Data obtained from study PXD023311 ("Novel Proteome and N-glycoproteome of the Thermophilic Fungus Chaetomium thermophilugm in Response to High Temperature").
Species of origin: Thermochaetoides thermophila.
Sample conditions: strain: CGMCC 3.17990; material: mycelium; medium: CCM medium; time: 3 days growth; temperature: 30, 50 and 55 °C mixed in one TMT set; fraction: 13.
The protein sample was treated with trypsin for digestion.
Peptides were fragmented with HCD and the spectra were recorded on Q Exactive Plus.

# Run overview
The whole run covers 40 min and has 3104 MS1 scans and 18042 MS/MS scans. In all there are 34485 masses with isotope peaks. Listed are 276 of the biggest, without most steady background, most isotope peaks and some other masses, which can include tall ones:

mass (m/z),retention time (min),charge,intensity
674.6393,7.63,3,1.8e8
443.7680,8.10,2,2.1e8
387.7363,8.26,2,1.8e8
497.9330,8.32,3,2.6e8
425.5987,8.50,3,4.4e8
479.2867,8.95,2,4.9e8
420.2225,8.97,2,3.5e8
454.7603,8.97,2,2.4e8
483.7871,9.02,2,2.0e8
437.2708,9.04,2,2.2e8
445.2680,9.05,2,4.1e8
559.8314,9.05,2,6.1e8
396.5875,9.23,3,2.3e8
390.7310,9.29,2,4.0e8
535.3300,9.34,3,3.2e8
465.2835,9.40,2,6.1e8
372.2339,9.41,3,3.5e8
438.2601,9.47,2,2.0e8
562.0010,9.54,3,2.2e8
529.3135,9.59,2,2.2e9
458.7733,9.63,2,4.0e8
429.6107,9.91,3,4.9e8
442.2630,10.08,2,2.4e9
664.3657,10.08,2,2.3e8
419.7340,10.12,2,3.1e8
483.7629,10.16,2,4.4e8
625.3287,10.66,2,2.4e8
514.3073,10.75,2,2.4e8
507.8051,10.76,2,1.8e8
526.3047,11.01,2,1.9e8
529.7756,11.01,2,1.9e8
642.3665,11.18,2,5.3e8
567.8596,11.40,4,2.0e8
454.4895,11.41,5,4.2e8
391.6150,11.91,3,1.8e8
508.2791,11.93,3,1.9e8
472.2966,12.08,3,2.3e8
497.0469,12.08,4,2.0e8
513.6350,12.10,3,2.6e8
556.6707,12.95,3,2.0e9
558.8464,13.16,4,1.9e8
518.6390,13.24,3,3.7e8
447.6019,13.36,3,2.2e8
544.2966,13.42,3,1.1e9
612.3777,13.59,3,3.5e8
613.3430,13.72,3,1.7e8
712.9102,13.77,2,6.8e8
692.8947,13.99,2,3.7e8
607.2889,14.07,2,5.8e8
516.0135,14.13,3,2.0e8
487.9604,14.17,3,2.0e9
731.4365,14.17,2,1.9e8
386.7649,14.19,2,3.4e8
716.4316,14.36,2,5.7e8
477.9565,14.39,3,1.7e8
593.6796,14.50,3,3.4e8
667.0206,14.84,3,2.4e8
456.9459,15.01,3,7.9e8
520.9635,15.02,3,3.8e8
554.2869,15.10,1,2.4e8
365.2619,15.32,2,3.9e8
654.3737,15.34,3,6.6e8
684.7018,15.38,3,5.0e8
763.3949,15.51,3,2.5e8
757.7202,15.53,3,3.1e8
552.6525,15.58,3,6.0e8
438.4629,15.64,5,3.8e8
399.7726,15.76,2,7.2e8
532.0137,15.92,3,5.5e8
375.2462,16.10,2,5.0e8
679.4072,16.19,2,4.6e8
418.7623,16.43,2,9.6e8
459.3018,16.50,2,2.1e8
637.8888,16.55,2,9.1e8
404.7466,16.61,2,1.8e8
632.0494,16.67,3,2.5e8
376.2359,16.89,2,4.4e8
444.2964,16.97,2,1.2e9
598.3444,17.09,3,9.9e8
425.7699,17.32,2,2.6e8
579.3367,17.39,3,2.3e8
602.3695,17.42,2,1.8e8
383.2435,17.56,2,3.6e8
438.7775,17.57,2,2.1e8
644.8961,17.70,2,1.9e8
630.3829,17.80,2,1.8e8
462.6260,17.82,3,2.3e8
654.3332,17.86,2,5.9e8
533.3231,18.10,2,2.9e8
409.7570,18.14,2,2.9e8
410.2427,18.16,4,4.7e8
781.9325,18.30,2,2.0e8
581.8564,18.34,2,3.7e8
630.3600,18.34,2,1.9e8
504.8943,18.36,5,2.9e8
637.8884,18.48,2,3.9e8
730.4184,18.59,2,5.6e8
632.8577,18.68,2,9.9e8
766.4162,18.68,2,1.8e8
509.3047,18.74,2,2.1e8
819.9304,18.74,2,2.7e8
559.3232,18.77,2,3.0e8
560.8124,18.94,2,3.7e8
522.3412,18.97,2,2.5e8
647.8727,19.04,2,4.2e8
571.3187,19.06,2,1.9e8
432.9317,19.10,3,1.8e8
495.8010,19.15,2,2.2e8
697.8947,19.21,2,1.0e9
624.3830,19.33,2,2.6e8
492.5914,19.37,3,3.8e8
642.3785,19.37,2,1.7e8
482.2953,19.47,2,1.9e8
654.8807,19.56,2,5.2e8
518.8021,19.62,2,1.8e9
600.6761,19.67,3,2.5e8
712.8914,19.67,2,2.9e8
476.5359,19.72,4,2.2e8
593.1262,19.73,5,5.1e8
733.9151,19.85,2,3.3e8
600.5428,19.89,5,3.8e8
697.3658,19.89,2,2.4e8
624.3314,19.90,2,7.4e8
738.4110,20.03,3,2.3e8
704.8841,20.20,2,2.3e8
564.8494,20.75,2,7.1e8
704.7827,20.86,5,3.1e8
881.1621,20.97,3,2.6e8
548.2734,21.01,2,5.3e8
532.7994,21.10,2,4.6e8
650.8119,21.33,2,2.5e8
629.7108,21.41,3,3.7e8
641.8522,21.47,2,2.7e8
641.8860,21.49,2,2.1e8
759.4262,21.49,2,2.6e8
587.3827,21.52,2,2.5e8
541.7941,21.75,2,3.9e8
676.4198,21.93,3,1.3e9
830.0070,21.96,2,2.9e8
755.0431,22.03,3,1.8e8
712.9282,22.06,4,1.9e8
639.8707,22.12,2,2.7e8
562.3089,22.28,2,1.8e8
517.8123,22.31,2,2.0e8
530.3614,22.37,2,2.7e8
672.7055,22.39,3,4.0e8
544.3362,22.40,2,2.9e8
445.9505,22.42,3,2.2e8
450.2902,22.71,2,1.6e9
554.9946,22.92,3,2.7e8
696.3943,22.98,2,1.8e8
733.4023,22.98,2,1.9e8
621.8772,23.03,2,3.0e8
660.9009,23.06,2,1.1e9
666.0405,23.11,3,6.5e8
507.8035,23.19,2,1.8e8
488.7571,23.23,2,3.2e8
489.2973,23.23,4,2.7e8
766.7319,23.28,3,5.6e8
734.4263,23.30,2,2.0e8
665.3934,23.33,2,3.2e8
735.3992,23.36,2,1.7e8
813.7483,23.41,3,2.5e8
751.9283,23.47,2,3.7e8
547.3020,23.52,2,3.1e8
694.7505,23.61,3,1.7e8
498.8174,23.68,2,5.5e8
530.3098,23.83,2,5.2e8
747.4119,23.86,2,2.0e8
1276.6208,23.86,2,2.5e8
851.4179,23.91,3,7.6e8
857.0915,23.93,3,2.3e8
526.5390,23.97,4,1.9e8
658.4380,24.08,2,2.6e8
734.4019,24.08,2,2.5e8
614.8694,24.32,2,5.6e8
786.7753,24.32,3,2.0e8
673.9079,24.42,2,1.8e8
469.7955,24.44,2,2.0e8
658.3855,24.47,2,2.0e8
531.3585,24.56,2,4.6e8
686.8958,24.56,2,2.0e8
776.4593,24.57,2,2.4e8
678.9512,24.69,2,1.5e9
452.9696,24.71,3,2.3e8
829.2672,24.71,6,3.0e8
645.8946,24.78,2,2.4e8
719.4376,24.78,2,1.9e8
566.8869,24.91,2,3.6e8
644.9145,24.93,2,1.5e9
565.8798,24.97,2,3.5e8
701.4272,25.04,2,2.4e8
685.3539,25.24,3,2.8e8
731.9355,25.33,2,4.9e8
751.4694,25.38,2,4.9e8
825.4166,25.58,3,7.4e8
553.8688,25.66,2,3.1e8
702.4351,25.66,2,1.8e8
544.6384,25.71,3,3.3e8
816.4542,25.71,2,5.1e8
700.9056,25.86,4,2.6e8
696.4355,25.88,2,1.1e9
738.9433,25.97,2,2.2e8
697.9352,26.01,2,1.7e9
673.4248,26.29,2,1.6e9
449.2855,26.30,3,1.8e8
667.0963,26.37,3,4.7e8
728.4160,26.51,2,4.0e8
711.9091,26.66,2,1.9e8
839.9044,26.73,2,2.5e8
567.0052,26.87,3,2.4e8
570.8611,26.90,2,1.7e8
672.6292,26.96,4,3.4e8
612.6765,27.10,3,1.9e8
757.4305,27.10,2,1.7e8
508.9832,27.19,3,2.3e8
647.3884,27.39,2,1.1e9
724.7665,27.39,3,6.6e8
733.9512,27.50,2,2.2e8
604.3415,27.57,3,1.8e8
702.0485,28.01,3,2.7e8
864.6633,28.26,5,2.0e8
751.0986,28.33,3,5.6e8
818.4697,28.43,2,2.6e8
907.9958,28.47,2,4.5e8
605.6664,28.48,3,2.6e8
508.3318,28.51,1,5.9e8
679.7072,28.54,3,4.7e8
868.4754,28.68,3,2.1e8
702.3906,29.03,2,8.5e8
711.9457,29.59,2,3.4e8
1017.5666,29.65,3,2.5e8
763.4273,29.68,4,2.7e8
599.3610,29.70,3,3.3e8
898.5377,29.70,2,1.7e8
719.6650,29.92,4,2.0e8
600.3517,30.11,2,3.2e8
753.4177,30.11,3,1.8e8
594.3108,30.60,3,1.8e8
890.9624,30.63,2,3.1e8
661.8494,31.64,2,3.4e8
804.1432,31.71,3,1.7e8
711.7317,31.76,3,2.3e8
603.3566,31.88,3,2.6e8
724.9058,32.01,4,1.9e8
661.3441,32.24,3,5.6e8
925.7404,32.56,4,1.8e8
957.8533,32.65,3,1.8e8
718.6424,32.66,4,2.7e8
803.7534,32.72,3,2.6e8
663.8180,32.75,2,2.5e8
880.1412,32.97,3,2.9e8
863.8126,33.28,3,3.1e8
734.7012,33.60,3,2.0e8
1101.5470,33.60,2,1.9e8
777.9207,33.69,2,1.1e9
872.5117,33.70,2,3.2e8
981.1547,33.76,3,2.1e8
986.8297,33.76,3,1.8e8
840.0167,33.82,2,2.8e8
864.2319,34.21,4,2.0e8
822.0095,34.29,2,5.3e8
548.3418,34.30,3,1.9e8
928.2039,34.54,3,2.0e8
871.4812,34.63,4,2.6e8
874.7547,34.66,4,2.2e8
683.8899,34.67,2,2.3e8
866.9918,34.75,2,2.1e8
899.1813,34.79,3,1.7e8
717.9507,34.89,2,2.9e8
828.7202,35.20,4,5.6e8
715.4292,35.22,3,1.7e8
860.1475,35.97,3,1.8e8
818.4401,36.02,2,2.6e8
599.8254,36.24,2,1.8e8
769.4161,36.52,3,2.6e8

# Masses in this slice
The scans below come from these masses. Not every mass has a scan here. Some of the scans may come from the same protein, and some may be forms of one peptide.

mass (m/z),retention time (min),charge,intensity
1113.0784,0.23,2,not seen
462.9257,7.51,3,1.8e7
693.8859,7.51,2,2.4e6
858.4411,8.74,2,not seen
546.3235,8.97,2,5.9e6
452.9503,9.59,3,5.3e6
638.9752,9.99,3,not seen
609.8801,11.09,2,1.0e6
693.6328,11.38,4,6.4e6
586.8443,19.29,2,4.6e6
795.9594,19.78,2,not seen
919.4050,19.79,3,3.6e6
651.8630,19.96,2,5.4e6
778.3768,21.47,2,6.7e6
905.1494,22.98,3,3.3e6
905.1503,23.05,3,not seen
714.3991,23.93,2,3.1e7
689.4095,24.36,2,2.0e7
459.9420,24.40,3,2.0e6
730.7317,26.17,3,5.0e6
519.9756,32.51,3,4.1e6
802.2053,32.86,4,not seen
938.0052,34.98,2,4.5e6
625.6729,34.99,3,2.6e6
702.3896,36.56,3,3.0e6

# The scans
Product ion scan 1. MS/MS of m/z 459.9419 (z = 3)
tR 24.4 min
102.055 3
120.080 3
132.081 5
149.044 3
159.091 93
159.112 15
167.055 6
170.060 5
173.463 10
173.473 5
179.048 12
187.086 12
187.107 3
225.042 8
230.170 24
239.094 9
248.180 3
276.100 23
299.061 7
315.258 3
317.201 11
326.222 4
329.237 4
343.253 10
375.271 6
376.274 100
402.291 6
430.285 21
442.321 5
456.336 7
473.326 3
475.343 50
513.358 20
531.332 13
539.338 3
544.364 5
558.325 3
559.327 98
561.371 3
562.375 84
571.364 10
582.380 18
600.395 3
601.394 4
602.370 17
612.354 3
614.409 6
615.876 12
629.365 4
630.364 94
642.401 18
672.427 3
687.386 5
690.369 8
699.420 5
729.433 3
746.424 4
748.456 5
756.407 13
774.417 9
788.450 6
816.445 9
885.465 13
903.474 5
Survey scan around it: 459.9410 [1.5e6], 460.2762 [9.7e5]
Proposed peptides: {"[TMT6plex]-SLEAWSVK[TMT6plex]": 0.99}
Interpreted peaks: y1 376.274, y2 475.343, y3 562.375, y4 748.456, b1 317.201, b2 430.285, b3 559.327, b4 630.364, b5 816.445, b6 903.474, y3-H2O 544.364, b4-H2O 612.354, b6-H2O 885.465, a2 402.291, a3 531.332, a4 602.370, a5 788.450, int SV-CO 159.112, int SV 187.107, imm E 102.055, imm W 159.091, tag ion 230.170

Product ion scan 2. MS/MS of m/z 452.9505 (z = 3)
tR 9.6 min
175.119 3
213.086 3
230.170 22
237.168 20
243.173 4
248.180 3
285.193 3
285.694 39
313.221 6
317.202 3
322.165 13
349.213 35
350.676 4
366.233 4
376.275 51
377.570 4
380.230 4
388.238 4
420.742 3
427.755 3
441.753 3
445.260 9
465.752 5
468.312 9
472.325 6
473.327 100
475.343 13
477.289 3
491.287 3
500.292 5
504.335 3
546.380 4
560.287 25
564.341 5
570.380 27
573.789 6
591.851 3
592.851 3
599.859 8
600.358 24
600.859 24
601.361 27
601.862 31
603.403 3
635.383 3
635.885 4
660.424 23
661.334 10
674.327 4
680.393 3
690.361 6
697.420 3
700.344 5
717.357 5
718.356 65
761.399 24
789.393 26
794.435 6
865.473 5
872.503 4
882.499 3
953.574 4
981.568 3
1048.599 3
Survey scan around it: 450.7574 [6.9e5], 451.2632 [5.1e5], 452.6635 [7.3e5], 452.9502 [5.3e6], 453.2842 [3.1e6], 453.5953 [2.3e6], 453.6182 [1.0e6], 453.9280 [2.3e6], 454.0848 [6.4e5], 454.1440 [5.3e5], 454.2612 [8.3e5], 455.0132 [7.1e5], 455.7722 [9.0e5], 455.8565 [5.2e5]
Proposed peptides: {"[TMT6plex]-VRPN[Deamidated]GGAVK[TMT6plex]": 0.98}
Interpreted peaks: y1 376.275, y2 475.343, y3 546.380, y4 603.403, y5 660.424, y7 872.503, b2++ 243.173, b4 697.420, b4++ 349.213, b7 882.499, b7++ 441.753, b8 981.568, b8++ 491.287, b2-NH3 468.312, b4-NH3 680.393, b6-NH3 794.435, b7-NH3 865.473, a8 953.574, tag ion 230.170

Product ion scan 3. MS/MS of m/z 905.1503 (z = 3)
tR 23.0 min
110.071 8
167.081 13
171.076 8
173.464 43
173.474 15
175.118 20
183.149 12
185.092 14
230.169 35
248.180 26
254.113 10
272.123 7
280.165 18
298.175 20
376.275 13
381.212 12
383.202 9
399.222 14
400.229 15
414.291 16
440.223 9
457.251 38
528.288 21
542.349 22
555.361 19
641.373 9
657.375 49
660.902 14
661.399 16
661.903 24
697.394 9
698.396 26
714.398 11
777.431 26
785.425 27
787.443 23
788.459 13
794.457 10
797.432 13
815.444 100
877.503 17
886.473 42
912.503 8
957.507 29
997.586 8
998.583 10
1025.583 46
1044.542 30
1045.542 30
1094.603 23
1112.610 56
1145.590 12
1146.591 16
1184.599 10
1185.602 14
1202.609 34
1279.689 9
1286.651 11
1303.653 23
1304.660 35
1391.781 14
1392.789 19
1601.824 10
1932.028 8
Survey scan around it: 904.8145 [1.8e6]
Proposed peptides: {"[TMT6plex]-AIQN[Deamidated]GTPLSPSLTGTSATSGLAGPGAR as its M+1 isotope": 0.90}
Interpreted peaks: y1 175.118, y4 400.229, y5 457.251, y6 528.288, y7 641.373, y8 698.396, y9 785.425, y10 886.473, y11 957.507, y12 1044.542, y13 1145.590, y14 1202.609, y15 1303.653, b2 414.291, b3 542.349, b4 657.375, b5 714.398, b6 815.444, b7 912.503, b8 1025.583, b9 1112.610, y4-NH3 383.202, y5-NH3 440.223, y14-H2O 1184.599, b6-H2O 797.432, b9-H2O 1094.603, b12-H2O 1391.781, a8 997.586, int SP-H2O 167.081, int SP 185.092, int SPS-H2O 254.113, int SPS 272.123, int PLS-H2O 280.165, int PLS 298.175, int TPLS 399.222, tag ion 230.169, a8 isotope 998.583, y12 isotope 1045.542, y13 isotope 1146.591, y14-H2O isotope 1185.602, y15 isotope 1304.660, b12-H2O isotope 1392.789

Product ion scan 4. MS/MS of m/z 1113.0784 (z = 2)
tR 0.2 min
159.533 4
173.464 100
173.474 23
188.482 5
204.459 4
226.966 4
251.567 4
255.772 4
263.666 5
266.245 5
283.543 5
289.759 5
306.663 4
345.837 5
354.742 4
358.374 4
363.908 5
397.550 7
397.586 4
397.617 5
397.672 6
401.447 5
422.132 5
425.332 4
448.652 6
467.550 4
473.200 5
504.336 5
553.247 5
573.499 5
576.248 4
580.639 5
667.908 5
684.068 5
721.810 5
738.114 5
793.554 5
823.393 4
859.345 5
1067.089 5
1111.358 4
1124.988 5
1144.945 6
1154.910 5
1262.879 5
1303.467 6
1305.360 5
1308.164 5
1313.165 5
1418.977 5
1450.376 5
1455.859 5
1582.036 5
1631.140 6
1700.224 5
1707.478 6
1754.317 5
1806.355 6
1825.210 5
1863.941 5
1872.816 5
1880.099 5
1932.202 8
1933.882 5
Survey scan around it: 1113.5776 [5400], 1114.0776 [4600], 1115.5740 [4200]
Proposed peptides: no peptide assigned

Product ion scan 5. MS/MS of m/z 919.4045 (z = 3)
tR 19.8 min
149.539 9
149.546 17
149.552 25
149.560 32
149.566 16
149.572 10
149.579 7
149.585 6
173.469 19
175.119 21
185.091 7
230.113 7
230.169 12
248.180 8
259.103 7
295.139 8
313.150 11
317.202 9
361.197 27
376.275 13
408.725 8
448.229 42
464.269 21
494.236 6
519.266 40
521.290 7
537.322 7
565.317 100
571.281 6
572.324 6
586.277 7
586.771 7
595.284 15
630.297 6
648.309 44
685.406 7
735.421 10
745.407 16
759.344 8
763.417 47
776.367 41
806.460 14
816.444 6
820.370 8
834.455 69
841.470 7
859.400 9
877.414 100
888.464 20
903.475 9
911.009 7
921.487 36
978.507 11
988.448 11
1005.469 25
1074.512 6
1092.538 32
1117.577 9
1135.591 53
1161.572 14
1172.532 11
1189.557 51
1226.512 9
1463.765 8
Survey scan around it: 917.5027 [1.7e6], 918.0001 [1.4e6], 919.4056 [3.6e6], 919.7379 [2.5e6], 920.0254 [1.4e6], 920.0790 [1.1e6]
Proposed peptides: no confident match

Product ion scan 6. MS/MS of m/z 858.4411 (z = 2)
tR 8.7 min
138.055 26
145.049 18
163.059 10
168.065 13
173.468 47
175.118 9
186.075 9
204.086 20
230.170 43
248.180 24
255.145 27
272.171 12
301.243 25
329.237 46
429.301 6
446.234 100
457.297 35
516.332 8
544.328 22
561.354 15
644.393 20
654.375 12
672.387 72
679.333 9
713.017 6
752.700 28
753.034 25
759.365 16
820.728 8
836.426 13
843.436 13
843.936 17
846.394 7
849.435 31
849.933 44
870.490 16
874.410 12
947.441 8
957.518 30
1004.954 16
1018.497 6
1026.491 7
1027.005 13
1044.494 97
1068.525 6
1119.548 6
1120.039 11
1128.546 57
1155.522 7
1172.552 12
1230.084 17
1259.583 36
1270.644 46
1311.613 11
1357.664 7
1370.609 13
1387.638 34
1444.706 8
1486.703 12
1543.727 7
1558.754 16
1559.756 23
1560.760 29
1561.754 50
Proposed peptides: {"[TMT6plex]-VQSQPTSPTDSSPR": 0.99}
Interpreted peaks: y1 175.118, y2 272.171, y4 446.234, y7 759.365, y8 846.394, y9 947.441, y10 1044.494, y11 1172.552, y12 1259.583, y13 1387.638, b1 329.237, b2 457.297, b3 544.328, b4 672.387, b6 870.490, b7 957.518, b10 1270.644, b11 1357.664, b12 1444.706, y2-NH3 255.145, y10-H2O 1026.491, y11-NH3 1155.522, y13-NH3 1370.609, b4-H2O 654.375, a1 301.243, a2 429.301, a3 516.332, a4 644.393, precursor-H2O++ 849.435, precursor-NH3++ 849.933, tag ion 230.170

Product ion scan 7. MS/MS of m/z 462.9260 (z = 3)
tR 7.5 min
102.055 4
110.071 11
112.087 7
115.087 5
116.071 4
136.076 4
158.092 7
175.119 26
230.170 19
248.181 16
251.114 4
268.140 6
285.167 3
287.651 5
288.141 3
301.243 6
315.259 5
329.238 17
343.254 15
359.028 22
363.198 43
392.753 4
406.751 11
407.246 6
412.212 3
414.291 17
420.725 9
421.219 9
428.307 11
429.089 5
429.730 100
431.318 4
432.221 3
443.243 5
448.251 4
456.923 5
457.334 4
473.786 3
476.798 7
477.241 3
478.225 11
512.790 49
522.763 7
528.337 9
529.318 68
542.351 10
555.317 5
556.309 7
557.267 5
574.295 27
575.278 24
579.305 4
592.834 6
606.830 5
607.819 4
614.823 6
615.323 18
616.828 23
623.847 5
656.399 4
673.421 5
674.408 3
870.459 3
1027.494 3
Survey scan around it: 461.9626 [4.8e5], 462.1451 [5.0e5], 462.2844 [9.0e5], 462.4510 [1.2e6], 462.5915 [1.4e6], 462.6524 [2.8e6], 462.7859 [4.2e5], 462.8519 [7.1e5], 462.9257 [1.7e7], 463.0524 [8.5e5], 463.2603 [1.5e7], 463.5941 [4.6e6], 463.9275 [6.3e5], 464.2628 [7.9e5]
Proposed peptides: {"[TMT6plex]-LAN[Deamidated]QRPNSTR": 0.75, "[TMT6plex]-LANQRPN[Deamidated]STR": 0.20}
Positional isomers that this scan does not fully resolve.
Interpreted peaks, taking the likeliest candidate: y1 175.119, y3 363.198, y4 477.241, y5 574.295, y5++ 287.651, y7++ 429.730, y9++ 522.763, b1 343.254, b2 414.291, b3 529.318, b5++ 407.246, b7++ 512.790, b8++ 556.309, b9++ 606.830, y1-NH3 158.092, y5-NH3 557.267, y7-H2O++ 420.725, y7-NH3++ 421.219, y9-NH3 1027.494, a1 315.259, precursor-H2O+++ 456.923, int QR 285.167, imm R-NH3 112.087, tag ion 230.170

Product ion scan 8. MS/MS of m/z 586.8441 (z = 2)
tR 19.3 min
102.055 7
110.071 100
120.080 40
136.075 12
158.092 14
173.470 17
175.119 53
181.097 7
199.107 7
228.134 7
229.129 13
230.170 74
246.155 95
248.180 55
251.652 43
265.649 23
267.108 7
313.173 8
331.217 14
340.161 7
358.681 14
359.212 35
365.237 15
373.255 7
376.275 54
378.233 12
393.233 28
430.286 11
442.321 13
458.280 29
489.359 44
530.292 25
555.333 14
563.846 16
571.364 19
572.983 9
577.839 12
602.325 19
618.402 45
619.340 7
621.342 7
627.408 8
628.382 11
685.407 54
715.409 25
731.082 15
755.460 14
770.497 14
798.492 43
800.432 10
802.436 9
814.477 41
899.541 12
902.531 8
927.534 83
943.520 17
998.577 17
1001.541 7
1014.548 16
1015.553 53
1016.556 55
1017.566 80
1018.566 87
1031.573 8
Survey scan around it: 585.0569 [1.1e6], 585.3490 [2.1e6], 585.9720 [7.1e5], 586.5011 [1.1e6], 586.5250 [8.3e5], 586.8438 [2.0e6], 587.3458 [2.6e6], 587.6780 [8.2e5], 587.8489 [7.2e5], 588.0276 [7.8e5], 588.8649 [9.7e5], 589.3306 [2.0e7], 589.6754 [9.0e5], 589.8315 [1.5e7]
Proposed peptides: {"[TMT6plex]-EVLGGLEAR": 0.99}
Interpreted peaks: y1 175.119, y2 246.155, y6 602.325, y7 715.409, y8 814.477, b1 359.212, b2 458.280, b3 571.364, b4 628.382, b5 685.407, b6 798.492, b7 927.534, b8 998.577, y1-NH3 158.092, y2-NH3 229.129, a1 331.217, a2 430.286, a6 770.497, a7 899.541, precursor-H2O++ 577.839, int LGG 228.134, imm E 102.055, tag ion 230.170

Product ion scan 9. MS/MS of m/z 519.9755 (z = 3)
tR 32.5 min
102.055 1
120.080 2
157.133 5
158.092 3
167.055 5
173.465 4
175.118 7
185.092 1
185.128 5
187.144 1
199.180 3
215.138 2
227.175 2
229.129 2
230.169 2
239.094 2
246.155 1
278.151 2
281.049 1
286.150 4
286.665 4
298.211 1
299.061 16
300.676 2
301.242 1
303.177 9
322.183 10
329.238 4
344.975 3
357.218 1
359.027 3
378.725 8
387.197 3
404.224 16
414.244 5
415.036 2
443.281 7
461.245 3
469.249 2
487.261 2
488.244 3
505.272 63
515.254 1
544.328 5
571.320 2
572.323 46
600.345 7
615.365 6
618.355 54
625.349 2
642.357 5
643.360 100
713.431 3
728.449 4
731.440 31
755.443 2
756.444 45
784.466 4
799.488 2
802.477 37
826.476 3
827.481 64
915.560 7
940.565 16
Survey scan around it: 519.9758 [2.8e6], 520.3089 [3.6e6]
Proposed peptides: {"[TMT6plex]-VNQ[Deamidated]AIALLTTGAR": 0.95, "[TMT6plex]-VN[Deamidated]QAIALLTTGAR": 0.05}
Positional isomers that this scan does not fully resolve.
Interpreted peaks, taking the likeliest candidate: y1 175.118, y2 246.155, y3 303.177, y4 404.224, y5 505.272, y6 618.355, y7 731.440, y8 802.477, y9 915.560, b1 329.238, b2 443.281, b3 572.323, b4 643.360, b5 756.444, b6 827.481, b7 940.565, y1-NH3 158.092, y2-NH3 229.129, y3-NH3 286.150, y4-NH3 387.197, y5-H2O 487.261, y5-NH3 488.244, y6-H2O 600.345, y6-H2O++ 300.676, y7-H2O 713.431, y7-H2O++ 357.218, y8-H2O 784.466, b4-H2O 625.349, a1 301.242, a3 544.328, a4 615.365, a5 728.449, a6 799.488, int AI-CO 157.133, int AI 185.128, int LT-CO 187.144, int LL-CO 199.180, int LT 215.138, int LL 227.175, int IAL 298.211, tag ion 230.169

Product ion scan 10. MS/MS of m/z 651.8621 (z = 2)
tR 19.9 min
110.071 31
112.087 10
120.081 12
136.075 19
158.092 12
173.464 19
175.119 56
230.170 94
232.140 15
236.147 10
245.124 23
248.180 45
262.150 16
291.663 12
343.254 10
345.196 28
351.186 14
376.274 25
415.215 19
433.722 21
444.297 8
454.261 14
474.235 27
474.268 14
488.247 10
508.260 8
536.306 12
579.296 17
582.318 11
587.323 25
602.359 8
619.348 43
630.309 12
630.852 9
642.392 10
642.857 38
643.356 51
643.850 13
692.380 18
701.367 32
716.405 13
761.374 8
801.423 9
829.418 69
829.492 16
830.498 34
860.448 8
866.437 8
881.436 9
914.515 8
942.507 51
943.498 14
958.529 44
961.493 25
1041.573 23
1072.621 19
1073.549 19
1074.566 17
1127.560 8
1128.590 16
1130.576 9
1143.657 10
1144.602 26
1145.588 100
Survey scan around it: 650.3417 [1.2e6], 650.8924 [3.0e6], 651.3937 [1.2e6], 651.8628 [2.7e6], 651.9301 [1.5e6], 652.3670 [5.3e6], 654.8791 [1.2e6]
Proposed peptides: {"[TMT6plex]-DELNQLVSR": 0.99}
Interpreted peaks: y1 175.119, y2 262.150, y5 602.359, y6 716.405, y7 829.492, y8 958.529, b1 345.196, b2 474.235, b3 587.323, b4 701.367, b5 829.418, b6 942.507, b7 1041.573, y1-NH3 158.092, y2-NH3 245.124, a5 801.423, a6 914.515, precursor-H2O++ 642.857, precursor-NH3++ 643.356, imm R-NH3 112.087, tag ion 230.170
Further peaks fit a co-eluting peptide: [TMT6plex]-ITVTADIEGR [z=2] - y2 232.140, b2 444.297, y4 474.268, y7 761.374, y8 860.448, y9 961.493

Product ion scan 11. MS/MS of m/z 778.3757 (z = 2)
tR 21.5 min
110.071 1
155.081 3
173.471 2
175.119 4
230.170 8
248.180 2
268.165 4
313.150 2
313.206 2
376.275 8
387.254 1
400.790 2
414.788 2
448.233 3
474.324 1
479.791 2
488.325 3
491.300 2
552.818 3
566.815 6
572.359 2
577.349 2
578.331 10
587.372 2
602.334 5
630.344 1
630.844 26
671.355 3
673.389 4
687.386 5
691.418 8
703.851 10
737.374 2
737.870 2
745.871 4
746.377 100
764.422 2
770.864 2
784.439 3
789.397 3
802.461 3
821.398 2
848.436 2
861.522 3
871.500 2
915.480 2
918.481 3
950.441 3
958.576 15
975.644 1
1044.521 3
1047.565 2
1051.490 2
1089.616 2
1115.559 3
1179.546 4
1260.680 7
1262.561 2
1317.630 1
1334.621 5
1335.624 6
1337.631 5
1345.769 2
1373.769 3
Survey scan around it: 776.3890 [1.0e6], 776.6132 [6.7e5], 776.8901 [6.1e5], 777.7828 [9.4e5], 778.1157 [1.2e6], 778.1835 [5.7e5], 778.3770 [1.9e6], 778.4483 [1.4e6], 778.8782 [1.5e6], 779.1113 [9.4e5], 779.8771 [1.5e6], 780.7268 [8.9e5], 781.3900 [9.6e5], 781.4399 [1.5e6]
Proposed peptides: {"[TMT6plex]-M[Oxidation]QTELMEAMAR": 0.90}
Interpreted peaks: y1 175.119, y4 448.233, y7 821.398, y8 950.441, y9 1051.490, b5 848.436, b8 1179.546, b4-CH4SO 671.355, b5-CH4SO 784.439, b6-CH4SO 915.480, b7-CH4SO 1044.521, b8-CH4SO 1115.559, b10-CH4SO 1317.630, precursor-CH4SO++ 746.377, tag ion 230.170

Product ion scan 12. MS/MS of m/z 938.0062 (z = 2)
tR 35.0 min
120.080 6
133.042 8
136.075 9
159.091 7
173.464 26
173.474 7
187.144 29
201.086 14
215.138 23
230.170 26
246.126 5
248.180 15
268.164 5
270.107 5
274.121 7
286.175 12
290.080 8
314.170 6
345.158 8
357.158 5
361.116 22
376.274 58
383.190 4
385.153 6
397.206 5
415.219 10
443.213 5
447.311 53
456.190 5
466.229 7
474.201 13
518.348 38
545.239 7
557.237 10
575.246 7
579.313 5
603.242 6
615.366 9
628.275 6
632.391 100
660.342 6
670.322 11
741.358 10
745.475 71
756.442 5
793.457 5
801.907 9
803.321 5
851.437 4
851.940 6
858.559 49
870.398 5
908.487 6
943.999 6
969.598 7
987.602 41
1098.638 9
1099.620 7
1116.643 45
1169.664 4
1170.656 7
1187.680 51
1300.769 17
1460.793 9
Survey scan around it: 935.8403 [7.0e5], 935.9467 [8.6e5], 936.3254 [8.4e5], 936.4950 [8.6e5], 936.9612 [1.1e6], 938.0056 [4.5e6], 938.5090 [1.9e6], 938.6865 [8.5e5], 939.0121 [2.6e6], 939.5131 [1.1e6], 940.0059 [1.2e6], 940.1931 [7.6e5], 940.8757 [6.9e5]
Proposed peptides: {"TIAEC[Carbamidomethyl]LAEELINAAK[TMT6plex]": 0.99}
Interpreted peaks: y1 376.274, y2 447.311, y3 518.348, y4 632.391, y5 745.475, y6 858.559, y7 987.602, y8 1116.643, y9 1187.680, y10 1300.769, y11 1460.793, b2 215.138, b3 286.175, b4 415.219, b5 575.246, y4-NH3 615.366, y7-H2O 969.598, y8-H2O 1098.638, y8-NH3 1099.620, y9-H2O 1169.664, y9-NH3 1170.656, b3-H2O 268.164, b4-H2O 397.206, b5-H2O 557.237, b6-H2O 670.322, b7-H2O 741.358, b8-H2O 870.398, a2 187.144, int AE 201.086, int C[Carbamidomethyl]L-CO 246.126, int C[Carbamidomethyl]L 274.121, int EC[Carbamidomethyl] 290.080, int IAE 314.170, int C[Carbamidomethyl]LA 345.158, int AEC[Carbamidomethyl] 361.116, int LAEE 443.213, int IAEC[Carbamidomethyl] 474.201, imm C(cam) 133.042, tag ion 230.170

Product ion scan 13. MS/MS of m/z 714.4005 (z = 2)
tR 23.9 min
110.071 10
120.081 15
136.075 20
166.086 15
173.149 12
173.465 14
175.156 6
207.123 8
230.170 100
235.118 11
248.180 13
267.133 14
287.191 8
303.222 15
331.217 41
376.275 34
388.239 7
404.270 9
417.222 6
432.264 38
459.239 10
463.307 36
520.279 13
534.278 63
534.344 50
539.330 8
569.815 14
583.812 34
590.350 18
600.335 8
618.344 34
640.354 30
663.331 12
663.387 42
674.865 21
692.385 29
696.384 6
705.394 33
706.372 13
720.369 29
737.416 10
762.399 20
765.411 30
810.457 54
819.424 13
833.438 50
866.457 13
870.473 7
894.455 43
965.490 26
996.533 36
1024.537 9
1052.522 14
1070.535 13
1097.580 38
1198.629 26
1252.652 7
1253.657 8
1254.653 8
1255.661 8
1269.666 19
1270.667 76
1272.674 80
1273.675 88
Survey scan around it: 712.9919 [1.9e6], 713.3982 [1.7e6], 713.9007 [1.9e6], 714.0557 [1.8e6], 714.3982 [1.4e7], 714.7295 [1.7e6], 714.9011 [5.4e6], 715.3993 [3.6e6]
Proposed peptides: {"[TMT6plex]-TTWFEASK[TMT6plex]": 0.99}
Interpreted peaks: y1 376.275, y2 463.307, y3 534.344, y4 663.387, y5 810.457, y6 996.533, y7 1097.580, b1 331.217, b2 432.264, b3 618.344, b4 765.411, b5 894.455, b6 965.490, b7 1052.522, b3-H2O 600.335, a1 303.222, a2 404.270, a3 590.350, a4 737.416, a5 866.457, precursor-H2O++ 705.394, imm F 120.081, tag ion 230.170

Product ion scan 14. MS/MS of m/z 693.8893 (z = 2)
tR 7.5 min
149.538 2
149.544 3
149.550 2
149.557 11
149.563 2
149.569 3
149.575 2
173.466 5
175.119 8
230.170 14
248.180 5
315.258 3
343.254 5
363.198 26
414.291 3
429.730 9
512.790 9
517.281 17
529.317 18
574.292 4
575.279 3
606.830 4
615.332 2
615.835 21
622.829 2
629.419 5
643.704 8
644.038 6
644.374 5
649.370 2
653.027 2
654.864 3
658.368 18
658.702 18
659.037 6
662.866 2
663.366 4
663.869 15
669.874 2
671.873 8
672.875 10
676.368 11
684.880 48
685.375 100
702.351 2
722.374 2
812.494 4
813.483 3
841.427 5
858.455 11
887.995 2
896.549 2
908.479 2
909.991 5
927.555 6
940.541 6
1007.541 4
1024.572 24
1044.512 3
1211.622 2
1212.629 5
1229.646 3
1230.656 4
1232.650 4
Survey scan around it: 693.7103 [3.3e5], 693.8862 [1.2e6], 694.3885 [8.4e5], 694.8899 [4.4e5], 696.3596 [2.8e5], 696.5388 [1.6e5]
Proposed peptides: {"[TMT6plex]-LAN[Deamidated]QRPNSTR": 0.85}
Interpreted peaks: y1 175.119, y3 363.198, y5 574.292, y7 858.455, y7++ 429.730, y9 1044.512, b1 343.254, b2 414.291, b3 529.317, b5 813.483, b7 1024.572, b7++ 512.790, b9++ 606.830, y7-NH3 841.427, b7-NH3 1007.541, a1 315.258, precursor-H2O++ 684.880, precursor-NH3++ 685.375, tag ion 230.170

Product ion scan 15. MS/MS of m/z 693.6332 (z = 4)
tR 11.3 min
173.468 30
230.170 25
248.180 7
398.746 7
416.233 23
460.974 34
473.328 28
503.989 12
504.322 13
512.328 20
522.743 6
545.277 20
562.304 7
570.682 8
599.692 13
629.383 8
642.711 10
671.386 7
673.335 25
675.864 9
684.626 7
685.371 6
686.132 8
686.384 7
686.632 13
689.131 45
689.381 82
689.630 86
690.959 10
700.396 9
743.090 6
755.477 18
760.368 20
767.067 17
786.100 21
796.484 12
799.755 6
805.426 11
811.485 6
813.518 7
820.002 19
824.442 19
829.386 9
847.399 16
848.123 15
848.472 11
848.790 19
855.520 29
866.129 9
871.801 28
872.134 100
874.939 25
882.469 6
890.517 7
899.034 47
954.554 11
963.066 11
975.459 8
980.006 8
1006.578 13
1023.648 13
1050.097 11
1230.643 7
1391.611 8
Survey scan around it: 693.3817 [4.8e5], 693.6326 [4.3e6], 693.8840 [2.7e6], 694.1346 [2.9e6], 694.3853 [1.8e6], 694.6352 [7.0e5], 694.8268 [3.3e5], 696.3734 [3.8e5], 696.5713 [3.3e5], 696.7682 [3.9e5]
Proposed peptides: {"[TMT6plex]-ADEQSSQSAEEK[TMT6plex]PLPSRPK[TMT6plex]": 0.99}
Interpreted peaks: y2 473.328, y5 813.518, y7 1023.648, y7++ 512.328, y8++ 690.959, y8+++ 460.974, y9++ 755.477, y9+++ 503.989, y10++ 820.002, y11++ 855.520, y11+++ 570.682, y12++ 899.034, y12+++ 599.692, y13++ 963.066, y14++ 1006.578, y14+++ 671.386, y15++ 1050.097, y15+++ 700.396, y16+++ 743.090, y17+++ 786.100, y18+++ 824.442, b2 416.233, b3 545.277, b4 673.335, b5 760.368, b6 847.399, b7 975.459, b11 1391.611, b12++ 874.939, b14++ 980.006, b17+++ 767.067, y5-NH3 796.484, y5-NH3++ 398.746, y10-NH3++ 811.485, y12-NH3++ 890.517, y13-NH3++ 954.554, b6-H2O 829.386, precursor-H2O++++ 689.131, precursor-NH3++++ 689.381, tag ion 230.170, y9+++ isotope 504.322, precursor-NH3++++ isotope 689.630

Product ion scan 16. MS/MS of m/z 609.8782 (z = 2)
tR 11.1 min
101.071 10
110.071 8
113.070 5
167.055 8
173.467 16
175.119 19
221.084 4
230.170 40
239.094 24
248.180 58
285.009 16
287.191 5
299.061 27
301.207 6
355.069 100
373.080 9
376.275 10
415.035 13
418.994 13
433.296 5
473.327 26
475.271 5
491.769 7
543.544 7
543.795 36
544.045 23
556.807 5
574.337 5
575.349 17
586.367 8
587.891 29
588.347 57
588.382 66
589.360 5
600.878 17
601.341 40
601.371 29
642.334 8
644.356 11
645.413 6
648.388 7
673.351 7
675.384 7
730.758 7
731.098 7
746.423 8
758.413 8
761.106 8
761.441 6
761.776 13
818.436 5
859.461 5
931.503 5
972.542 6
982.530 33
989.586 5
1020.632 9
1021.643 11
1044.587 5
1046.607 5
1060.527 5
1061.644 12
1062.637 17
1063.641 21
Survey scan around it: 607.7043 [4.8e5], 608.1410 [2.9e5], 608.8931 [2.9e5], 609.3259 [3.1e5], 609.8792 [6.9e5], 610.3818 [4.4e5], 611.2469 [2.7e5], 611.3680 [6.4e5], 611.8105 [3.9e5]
Proposed peptides: {"[TMT6plex]-ASSVTAPK[TMT6plex]": 0.90}
Interpreted peaks: y1 376.275, y2 473.327, y4 645.413, b1 301.207, b3 475.271, b4 574.337, b5 675.384, b6 746.423, tag ion 230.170

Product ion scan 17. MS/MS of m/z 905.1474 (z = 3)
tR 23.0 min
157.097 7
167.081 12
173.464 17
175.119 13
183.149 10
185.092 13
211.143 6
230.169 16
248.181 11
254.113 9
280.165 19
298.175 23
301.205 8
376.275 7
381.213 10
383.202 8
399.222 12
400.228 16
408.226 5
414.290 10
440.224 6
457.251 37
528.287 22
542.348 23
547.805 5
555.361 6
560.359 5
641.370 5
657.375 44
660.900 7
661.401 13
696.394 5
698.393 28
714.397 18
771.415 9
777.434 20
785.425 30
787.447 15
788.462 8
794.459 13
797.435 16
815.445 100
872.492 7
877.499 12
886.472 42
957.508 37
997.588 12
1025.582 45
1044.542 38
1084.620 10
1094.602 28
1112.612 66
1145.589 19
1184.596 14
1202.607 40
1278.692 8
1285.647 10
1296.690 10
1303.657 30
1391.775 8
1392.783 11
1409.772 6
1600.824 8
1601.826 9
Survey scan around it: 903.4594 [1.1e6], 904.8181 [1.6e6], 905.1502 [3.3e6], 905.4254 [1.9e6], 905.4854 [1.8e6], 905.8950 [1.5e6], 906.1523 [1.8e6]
Proposed peptides: {"[TMT6plex]-AIQN[Deamidated]GTPLSPSLTGTSATSGLAGPGAR as its M+1 isotope": 0.90}
Interpreted peaks: y1 175.119, y4 400.228, y5 457.251, y6 528.287, y7 641.370, y8 698.393, y9 785.425, y10 886.472, y11 957.508, y12 1044.542, y13 1145.589, y14 1202.607, y15 1303.657, y18 1600.824, b1 301.205, b2 414.290, b3 542.348, b4 657.375, b5 714.397, b6 815.445, b8 1025.582, b9 1112.612, b11 1296.690, b12 1409.772, y4-NH3 383.202, y5-NH3 440.224, y14-H2O 1184.596, y15-H2O 1285.647, b6-H2O 797.435, b9-H2O 1094.602, b11-H2O 1278.692, b12-H2O 1391.775, a6 787.447, a8 997.588, a9 1084.620, int SP-CO 157.097, int SP-H2O 167.081, int PL-CO 183.149, int SP 185.092, int PL 211.143, int PLS-H2O 280.165, int PLS 298.175, int TPLS 399.222, tag ion 230.169, b12-H2O isotope 1392.783, y18 isotope 1601.826

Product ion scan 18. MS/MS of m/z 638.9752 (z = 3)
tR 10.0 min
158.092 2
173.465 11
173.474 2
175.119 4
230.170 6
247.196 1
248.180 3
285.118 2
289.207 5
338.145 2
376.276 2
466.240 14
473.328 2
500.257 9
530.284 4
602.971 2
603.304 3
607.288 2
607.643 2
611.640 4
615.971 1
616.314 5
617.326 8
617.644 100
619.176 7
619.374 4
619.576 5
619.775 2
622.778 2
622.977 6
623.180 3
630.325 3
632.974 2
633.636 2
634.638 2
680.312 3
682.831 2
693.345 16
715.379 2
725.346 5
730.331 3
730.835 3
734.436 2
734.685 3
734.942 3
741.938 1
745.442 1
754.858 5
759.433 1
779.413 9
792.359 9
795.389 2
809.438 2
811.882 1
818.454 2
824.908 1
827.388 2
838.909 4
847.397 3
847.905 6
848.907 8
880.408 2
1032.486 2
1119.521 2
Proposed peptides: {"[TMT6plex]-SM[Oxidation]SEVSTRPNDFGSR": 0.90}
Interpreted peaks: y1 175.119, y4 466.240, y7 792.359, y12++ 682.831, b4 680.312, b11++ 725.346, b13++ 827.388, y1-NH3 158.092, y9-NH3 1032.486, y10-NH3 1119.521, b4-CH4SO 616.314, b5-CH4SO 715.379, a1 289.207, precursor-CH4SO+++ 617.644, precursor-H2O+++ 632.974, tag ion 230.170

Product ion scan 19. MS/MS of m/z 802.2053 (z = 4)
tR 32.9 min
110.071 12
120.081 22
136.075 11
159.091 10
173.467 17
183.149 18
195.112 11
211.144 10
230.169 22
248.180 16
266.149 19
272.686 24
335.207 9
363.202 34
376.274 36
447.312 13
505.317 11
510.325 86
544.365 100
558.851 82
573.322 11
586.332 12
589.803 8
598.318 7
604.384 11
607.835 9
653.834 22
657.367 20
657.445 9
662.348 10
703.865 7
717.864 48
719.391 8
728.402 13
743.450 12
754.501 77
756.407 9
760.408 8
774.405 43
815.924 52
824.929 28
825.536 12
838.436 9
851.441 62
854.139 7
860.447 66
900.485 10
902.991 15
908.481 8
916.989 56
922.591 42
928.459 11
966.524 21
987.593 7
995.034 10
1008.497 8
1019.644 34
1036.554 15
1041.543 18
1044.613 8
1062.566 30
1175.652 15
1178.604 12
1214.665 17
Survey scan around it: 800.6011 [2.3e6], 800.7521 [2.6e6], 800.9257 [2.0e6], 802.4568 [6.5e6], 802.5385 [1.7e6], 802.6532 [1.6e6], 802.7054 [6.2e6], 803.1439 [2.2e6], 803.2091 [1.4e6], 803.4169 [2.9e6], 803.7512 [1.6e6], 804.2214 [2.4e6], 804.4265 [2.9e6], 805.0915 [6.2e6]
Proposed peptides: {"[TMT6plex]-YSEFATLHQQLTALVGTPPPAPLPAK[TMT6plex]": 0.99}
Interpreted peaks: y1 376.274, y2 447.312, y3 544.365, y3++ 272.686, y4 657.445, y5 754.501, y6 825.536, y7 922.591, y8 1019.644, y8++ 510.325, y9++ 558.851, b6 928.459, b7 1041.543, b8 1178.604, b8++ 589.803, b9++ 653.834, b10++ 717.864, b11++ 774.405, b12++ 824.929, b13++ 860.447, b14++ 916.989, b15++ 966.524, b16++ 995.034, b12-H2O++ 815.924, b13-H2O++ 851.441, b14-NH3++ 908.481, b17-H2O++ 1036.554, int PL-CO 183.149, int PP 195.112, int PL 211.144, int PPA 266.149, int PPPA 363.202, imm H 110.071, imm F 120.081, imm Y 136.075, tag ion 230.169

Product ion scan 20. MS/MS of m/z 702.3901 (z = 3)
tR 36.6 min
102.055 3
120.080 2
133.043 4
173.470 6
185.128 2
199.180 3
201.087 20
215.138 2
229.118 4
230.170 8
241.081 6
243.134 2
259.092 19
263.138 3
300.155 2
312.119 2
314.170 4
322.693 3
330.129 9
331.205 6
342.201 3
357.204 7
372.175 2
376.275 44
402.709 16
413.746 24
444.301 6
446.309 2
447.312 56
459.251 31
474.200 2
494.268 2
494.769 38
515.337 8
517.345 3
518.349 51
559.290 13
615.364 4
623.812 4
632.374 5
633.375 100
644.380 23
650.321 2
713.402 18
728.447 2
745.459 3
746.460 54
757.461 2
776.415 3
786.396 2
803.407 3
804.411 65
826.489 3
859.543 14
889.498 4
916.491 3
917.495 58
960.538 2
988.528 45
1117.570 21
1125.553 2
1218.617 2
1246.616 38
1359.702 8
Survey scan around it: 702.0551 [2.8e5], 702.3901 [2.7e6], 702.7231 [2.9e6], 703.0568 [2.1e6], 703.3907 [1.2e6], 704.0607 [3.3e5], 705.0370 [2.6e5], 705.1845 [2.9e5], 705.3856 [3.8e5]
Relative to scan 12, the neutral mass is about 230.15 Da heavier. The peaks in common include that scan's y1, y2 and y3.
Proposed peptides: {"[TMT6plex]-TIAEC[Carbamidomethyl]LAEELIN[Deamidated]AAK[TMT6plex]": 0.99}
Interpreted peaks: y1 376.275, y2 447.312, y3 518.349, y4 633.375, y5 746.460, y6 859.543, b2 444.301, b3 515.337, b4 644.380, b5 804.411, b6 917.495, b7 988.528, b8 1117.570, b9 1246.616, b10 1359.702, y4-H2O 615.364, b5-H2O 786.396, a5 776.415, a6 889.498, a7 960.538, a9 1218.617, int IA 185.128, int AE 201.087, int EL-CO 215.138, int IN[Deamidated] 229.118, int EE-H2O 241.081, int EL 243.134, int EE 259.092, int IN[Deamidated]A 300.155, int AEE-H2O 312.119, int IAE 314.170, int AEE 330.129, int LIN[Deamidated] 342.201, int EEL 372.175, int IAEC[Carbamidomethyl] 474.200, imm E 102.055, imm C(cam) 133.043, tag ion 230.170

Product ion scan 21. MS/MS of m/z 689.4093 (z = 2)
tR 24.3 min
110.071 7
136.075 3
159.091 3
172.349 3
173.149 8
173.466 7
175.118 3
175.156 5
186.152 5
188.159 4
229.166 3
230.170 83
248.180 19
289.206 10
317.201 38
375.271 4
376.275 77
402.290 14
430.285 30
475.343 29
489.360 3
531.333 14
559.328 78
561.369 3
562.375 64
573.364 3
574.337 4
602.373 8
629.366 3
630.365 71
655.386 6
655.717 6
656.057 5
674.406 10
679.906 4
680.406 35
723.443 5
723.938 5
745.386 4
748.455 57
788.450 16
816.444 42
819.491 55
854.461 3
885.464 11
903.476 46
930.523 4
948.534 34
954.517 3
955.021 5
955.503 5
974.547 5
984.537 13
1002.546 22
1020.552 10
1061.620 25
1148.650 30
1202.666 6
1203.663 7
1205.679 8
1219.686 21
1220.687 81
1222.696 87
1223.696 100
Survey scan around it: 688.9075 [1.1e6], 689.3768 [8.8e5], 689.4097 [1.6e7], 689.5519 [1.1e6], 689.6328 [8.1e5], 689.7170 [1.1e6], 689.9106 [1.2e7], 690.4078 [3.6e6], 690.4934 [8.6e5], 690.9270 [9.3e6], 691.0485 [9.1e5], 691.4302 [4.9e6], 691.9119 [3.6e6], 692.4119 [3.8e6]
Same neutral mass as scan 1, at another charge and at about the same time. The peaks in common include that scan's b3, b4, b5, b6, y1, y2, y3 and y4.
Proposed peptides: {"[TMT6plex]-SLEAWSVK[TMT6plex]": 0.99}
Interpreted peaks: y1 376.275, y2 475.343, y3 562.375, y4 748.455, y5 819.491, y6 948.534, y7 1061.620, b1 317.201, b2 430.285, b3 559.328, b4 630.365, b5 816.444, b6 903.476, b7 1002.546, y6-H2O 930.523, b6-H2O 885.464, b7-H2O 984.537, a1 289.206, a2 402.290, a3 531.333, a4 602.373, a5 788.450, a7 974.547, precursor-H2O++ 680.406, imm W 159.091, tag ion 230.170

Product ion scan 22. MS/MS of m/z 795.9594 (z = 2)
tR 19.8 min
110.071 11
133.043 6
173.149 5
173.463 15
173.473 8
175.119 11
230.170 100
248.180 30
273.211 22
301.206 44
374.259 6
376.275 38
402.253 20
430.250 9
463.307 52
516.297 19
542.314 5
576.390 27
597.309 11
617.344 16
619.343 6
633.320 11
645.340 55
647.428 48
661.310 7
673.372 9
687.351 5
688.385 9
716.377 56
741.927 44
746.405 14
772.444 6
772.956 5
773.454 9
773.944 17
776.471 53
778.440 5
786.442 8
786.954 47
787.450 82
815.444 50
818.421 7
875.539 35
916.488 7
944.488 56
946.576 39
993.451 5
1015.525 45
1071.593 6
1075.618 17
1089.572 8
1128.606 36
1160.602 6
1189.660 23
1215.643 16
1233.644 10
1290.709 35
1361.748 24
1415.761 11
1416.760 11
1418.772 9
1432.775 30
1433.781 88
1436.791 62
Proposed peptides: {"[TMT6plex]-ATNEAVEALSK[TMT6plex]": 0.99}
Interpreted peaks: y1 376.275, y2 463.307, y3 576.390, y4 647.428, y5 776.471, y6 875.539, y7 946.576, y8 1075.618, y9 1189.660, y10 1290.709, b1 301.206, b2 402.253, b3 516.297, b4 645.340, b5 716.377, b6 815.444, b7 944.488, b8 1015.525, b9 1128.606, b10 1215.643, a1 273.211, a2 374.259, a4 617.344, a5 688.385, a7 916.488, precursor-H2O++ 786.954, precursor-NH3++ 787.450, tag ion 230.170

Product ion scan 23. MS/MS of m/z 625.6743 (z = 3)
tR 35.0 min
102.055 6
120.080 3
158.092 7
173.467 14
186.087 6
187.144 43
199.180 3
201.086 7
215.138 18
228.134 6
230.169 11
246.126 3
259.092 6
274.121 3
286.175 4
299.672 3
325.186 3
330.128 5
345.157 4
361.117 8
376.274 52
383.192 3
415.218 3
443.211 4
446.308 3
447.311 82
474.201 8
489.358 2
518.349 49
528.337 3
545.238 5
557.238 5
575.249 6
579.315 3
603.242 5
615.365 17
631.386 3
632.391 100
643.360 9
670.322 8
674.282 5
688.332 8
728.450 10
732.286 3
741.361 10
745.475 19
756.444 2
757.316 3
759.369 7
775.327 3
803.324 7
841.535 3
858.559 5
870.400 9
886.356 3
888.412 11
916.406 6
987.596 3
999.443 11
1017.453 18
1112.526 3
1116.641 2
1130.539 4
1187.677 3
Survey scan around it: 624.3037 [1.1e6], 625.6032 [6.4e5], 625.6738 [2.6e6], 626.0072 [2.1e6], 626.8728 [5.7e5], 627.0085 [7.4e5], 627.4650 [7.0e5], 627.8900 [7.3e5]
Same neutral mass as scan 12, at another charge and at about the same time. Recurring here: scan 12's y2, y3, y4, y5, y6, y7, y8 and y9.
Proposed peptides: {"TIAEC[Carbamidomethyl]LAEELINAAK[TMT6plex]": 0.99}
Interpreted peaks: y1 376.274, y2 447.311, y3 518.349, y4 632.391, y5 745.475, y6 858.559, y7 987.596, y8 1116.641, y9 1187.677, b2 215.138, b3 286.175, b4 415.218, b5 575.249, b6 688.332, b7 759.369, b8 888.412, b9 1017.453, b10 1130.539, y4-NH3 615.365, y5-NH3 728.450, y6-NH3 841.535, b5-H2O 557.238, b6-H2O 670.322, b7-H2O 741.361, b8-H2O 870.400, b9-H2O 999.443, b10-H2O 1112.526, a2 187.144, int NA-CO 158.092, int NA 186.087, int AE 201.086, int IN 228.134, int C[Carbamidomethyl]L-CO 246.126, int EE 259.092, int C[Carbamidomethyl]L 274.121, int AEE 330.128, int C[Carbamidomethyl]LA 345.157, int AEC[Carbamidomethyl] 361.117, int LAEE 443.211, int IAEC[Carbamidomethyl] 474.201, imm E 102.055, tag ion 230.169

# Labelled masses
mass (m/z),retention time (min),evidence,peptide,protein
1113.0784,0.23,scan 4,unassigned,-
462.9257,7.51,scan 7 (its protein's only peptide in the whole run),[TMT6plex]-LAN[Deamidated]QRPNSTR (site uncertain),Uncharacterized protein (G0SCD9) (rests on one peptide)
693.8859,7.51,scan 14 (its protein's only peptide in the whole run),[TMT6plex]-LAN[Deamidated]QRPNSTR,Uncharacterized protein (G0SCD9) (rests on one peptide)
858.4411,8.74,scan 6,[TMT6plex]-VQSQPTSPTDSSPR,Putative universal stress protein (G0SAI2)
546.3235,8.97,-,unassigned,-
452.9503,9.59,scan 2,[TMT6plex]-VRPN[Deamidated]GGAVK[TMT6plex],Serine hydrolase-like protein (G0S7J3)
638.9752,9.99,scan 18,[TMT6plex]-SM[Oxidation]SEVSTRPNDFGSR,Putative universal stress protein (G0SAI2)
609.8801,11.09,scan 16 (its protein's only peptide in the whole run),[TMT6plex]-ASSVTAPK[TMT6plex],Replication factor C subunit 1 (G0S1J3) (rests on one peptide)
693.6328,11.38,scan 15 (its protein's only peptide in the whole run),[TMT6plex]-ADEQSSQSAEEK[TMT6plex]PLPSRPK[TMT6plex],Chitin biosynthesis protein (G0S177) (rests on one peptide)
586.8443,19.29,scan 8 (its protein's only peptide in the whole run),[TMT6plex]-EVLGGLEAR,Uncharacterized protein (G0S3X3) (rests on one peptide)
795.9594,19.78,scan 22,[TMT6plex]-ATNEAVEALSK[TMT6plex],Putative phosphoinositide binding protein (G0S411)
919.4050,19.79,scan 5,unassigned,-
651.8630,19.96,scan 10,[TMT6plex]-DELNQLVSR,Putative phosphoinositide binding protein (G0S411)
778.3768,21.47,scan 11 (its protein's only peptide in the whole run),[TMT6plex]-M[Oxidation]QTELMEAMAR,Putative bhlh/zip transcription factor (G0S0G3) (rests on one peptide)
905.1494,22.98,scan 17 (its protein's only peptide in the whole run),[TMT6plex]-AIQN[Deamidated]GTPLSPSLTGTSATSGLAGPGAR as its M+1 isotope,Putative bhlh/zip transcription factor (G0S0G3) (rests on one peptide)
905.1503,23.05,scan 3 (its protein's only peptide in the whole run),[TMT6plex]-AIQN[Deamidated]GTPLSPSLTGTSATSGLAGPGAR as its M+1 isotope,Putative bhlh/zip transcription factor (G0S0G3) (rests on one peptide)
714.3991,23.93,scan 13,[TMT6plex]-TTWFEASK[TMT6plex],Serine hydrolase-like protein (G0S7J3)
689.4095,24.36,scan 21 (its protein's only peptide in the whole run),[TMT6plex]-SLEAWSVK[TMT6plex],Large ribosomal subunit protein uL4m (G0S7V1) (rests on one peptide)
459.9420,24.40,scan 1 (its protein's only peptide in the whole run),[TMT6plex]-SLEAWSVK[TMT6plex],Large ribosomal subunit protein uL4m (G0S7V1) (rests on one peptide)
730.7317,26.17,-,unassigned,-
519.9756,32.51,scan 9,[TMT6plex]-VNQ[Deamidated]AIALLTTGAR (site uncertain),40S ribosomal protein s5-like protein (G0S1Z0)
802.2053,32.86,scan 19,[TMT6plex]-YSEFATLHQQLTALVGTPPPAPLPAK[TMT6plex],Putative phosphoinositide binding protein (G0S411)
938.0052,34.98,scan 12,TIAEC[Carbamidomethyl]LAEELINAAK[TMT6plex],40S ribosomal protein s5-like protein (G0S1Z0)
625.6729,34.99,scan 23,TIAEC[Carbamidomethyl]LAEELINAAK[TMT6plex],40S ribosomal protein s5-like protein (G0S1Z0)
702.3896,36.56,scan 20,[TMT6plex]-TIAEC[Carbamidomethyl]LAEELIN[Deamidated]AAK[TMT6plex],40S ribosomal protein s5-like protein (G0S1Z0)

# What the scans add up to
- Scans 2 and 13: 2 peptides of Serine hydrolase-like protein (CTHT_0028350, G0S7J3, Chaetomium thermophilum). These scans cover residues 224-232 and 244-251 of its 317 residues.
- Scans 3, 11 and 17: 2 peptides of Putative bhlh/zip transcription factor (CTHT_0009920, G0S0G3, Chaetomium thermophilum). These scans cover residues 325-351 and 425-435 of its 536 residues.
- Scans 6 and 18: 2 peptides of Putative universal stress protein (CTHT_0042380, G0SAI2, Chaetomium thermophilum). These scans cover residues 110-123 and 134-148 of its 744 residues.
- Scans 9, 12, 20 and 23: 2 peptides of 40S ribosomal protein s5-like protein (CTHT_0015350, G0S1Z0, Chaetomium thermophilum). These scans cover residues 155-167 and 176-190 of its 212 residues.
- Scans 10, 19 and 22: 3 peptides of Putative phosphoinositide binding protein (CTHT_0022160, G0S411, Chaetomium thermophilum). These scans cover residues 47-72, 193-203 and 244-252 of its 371 residues.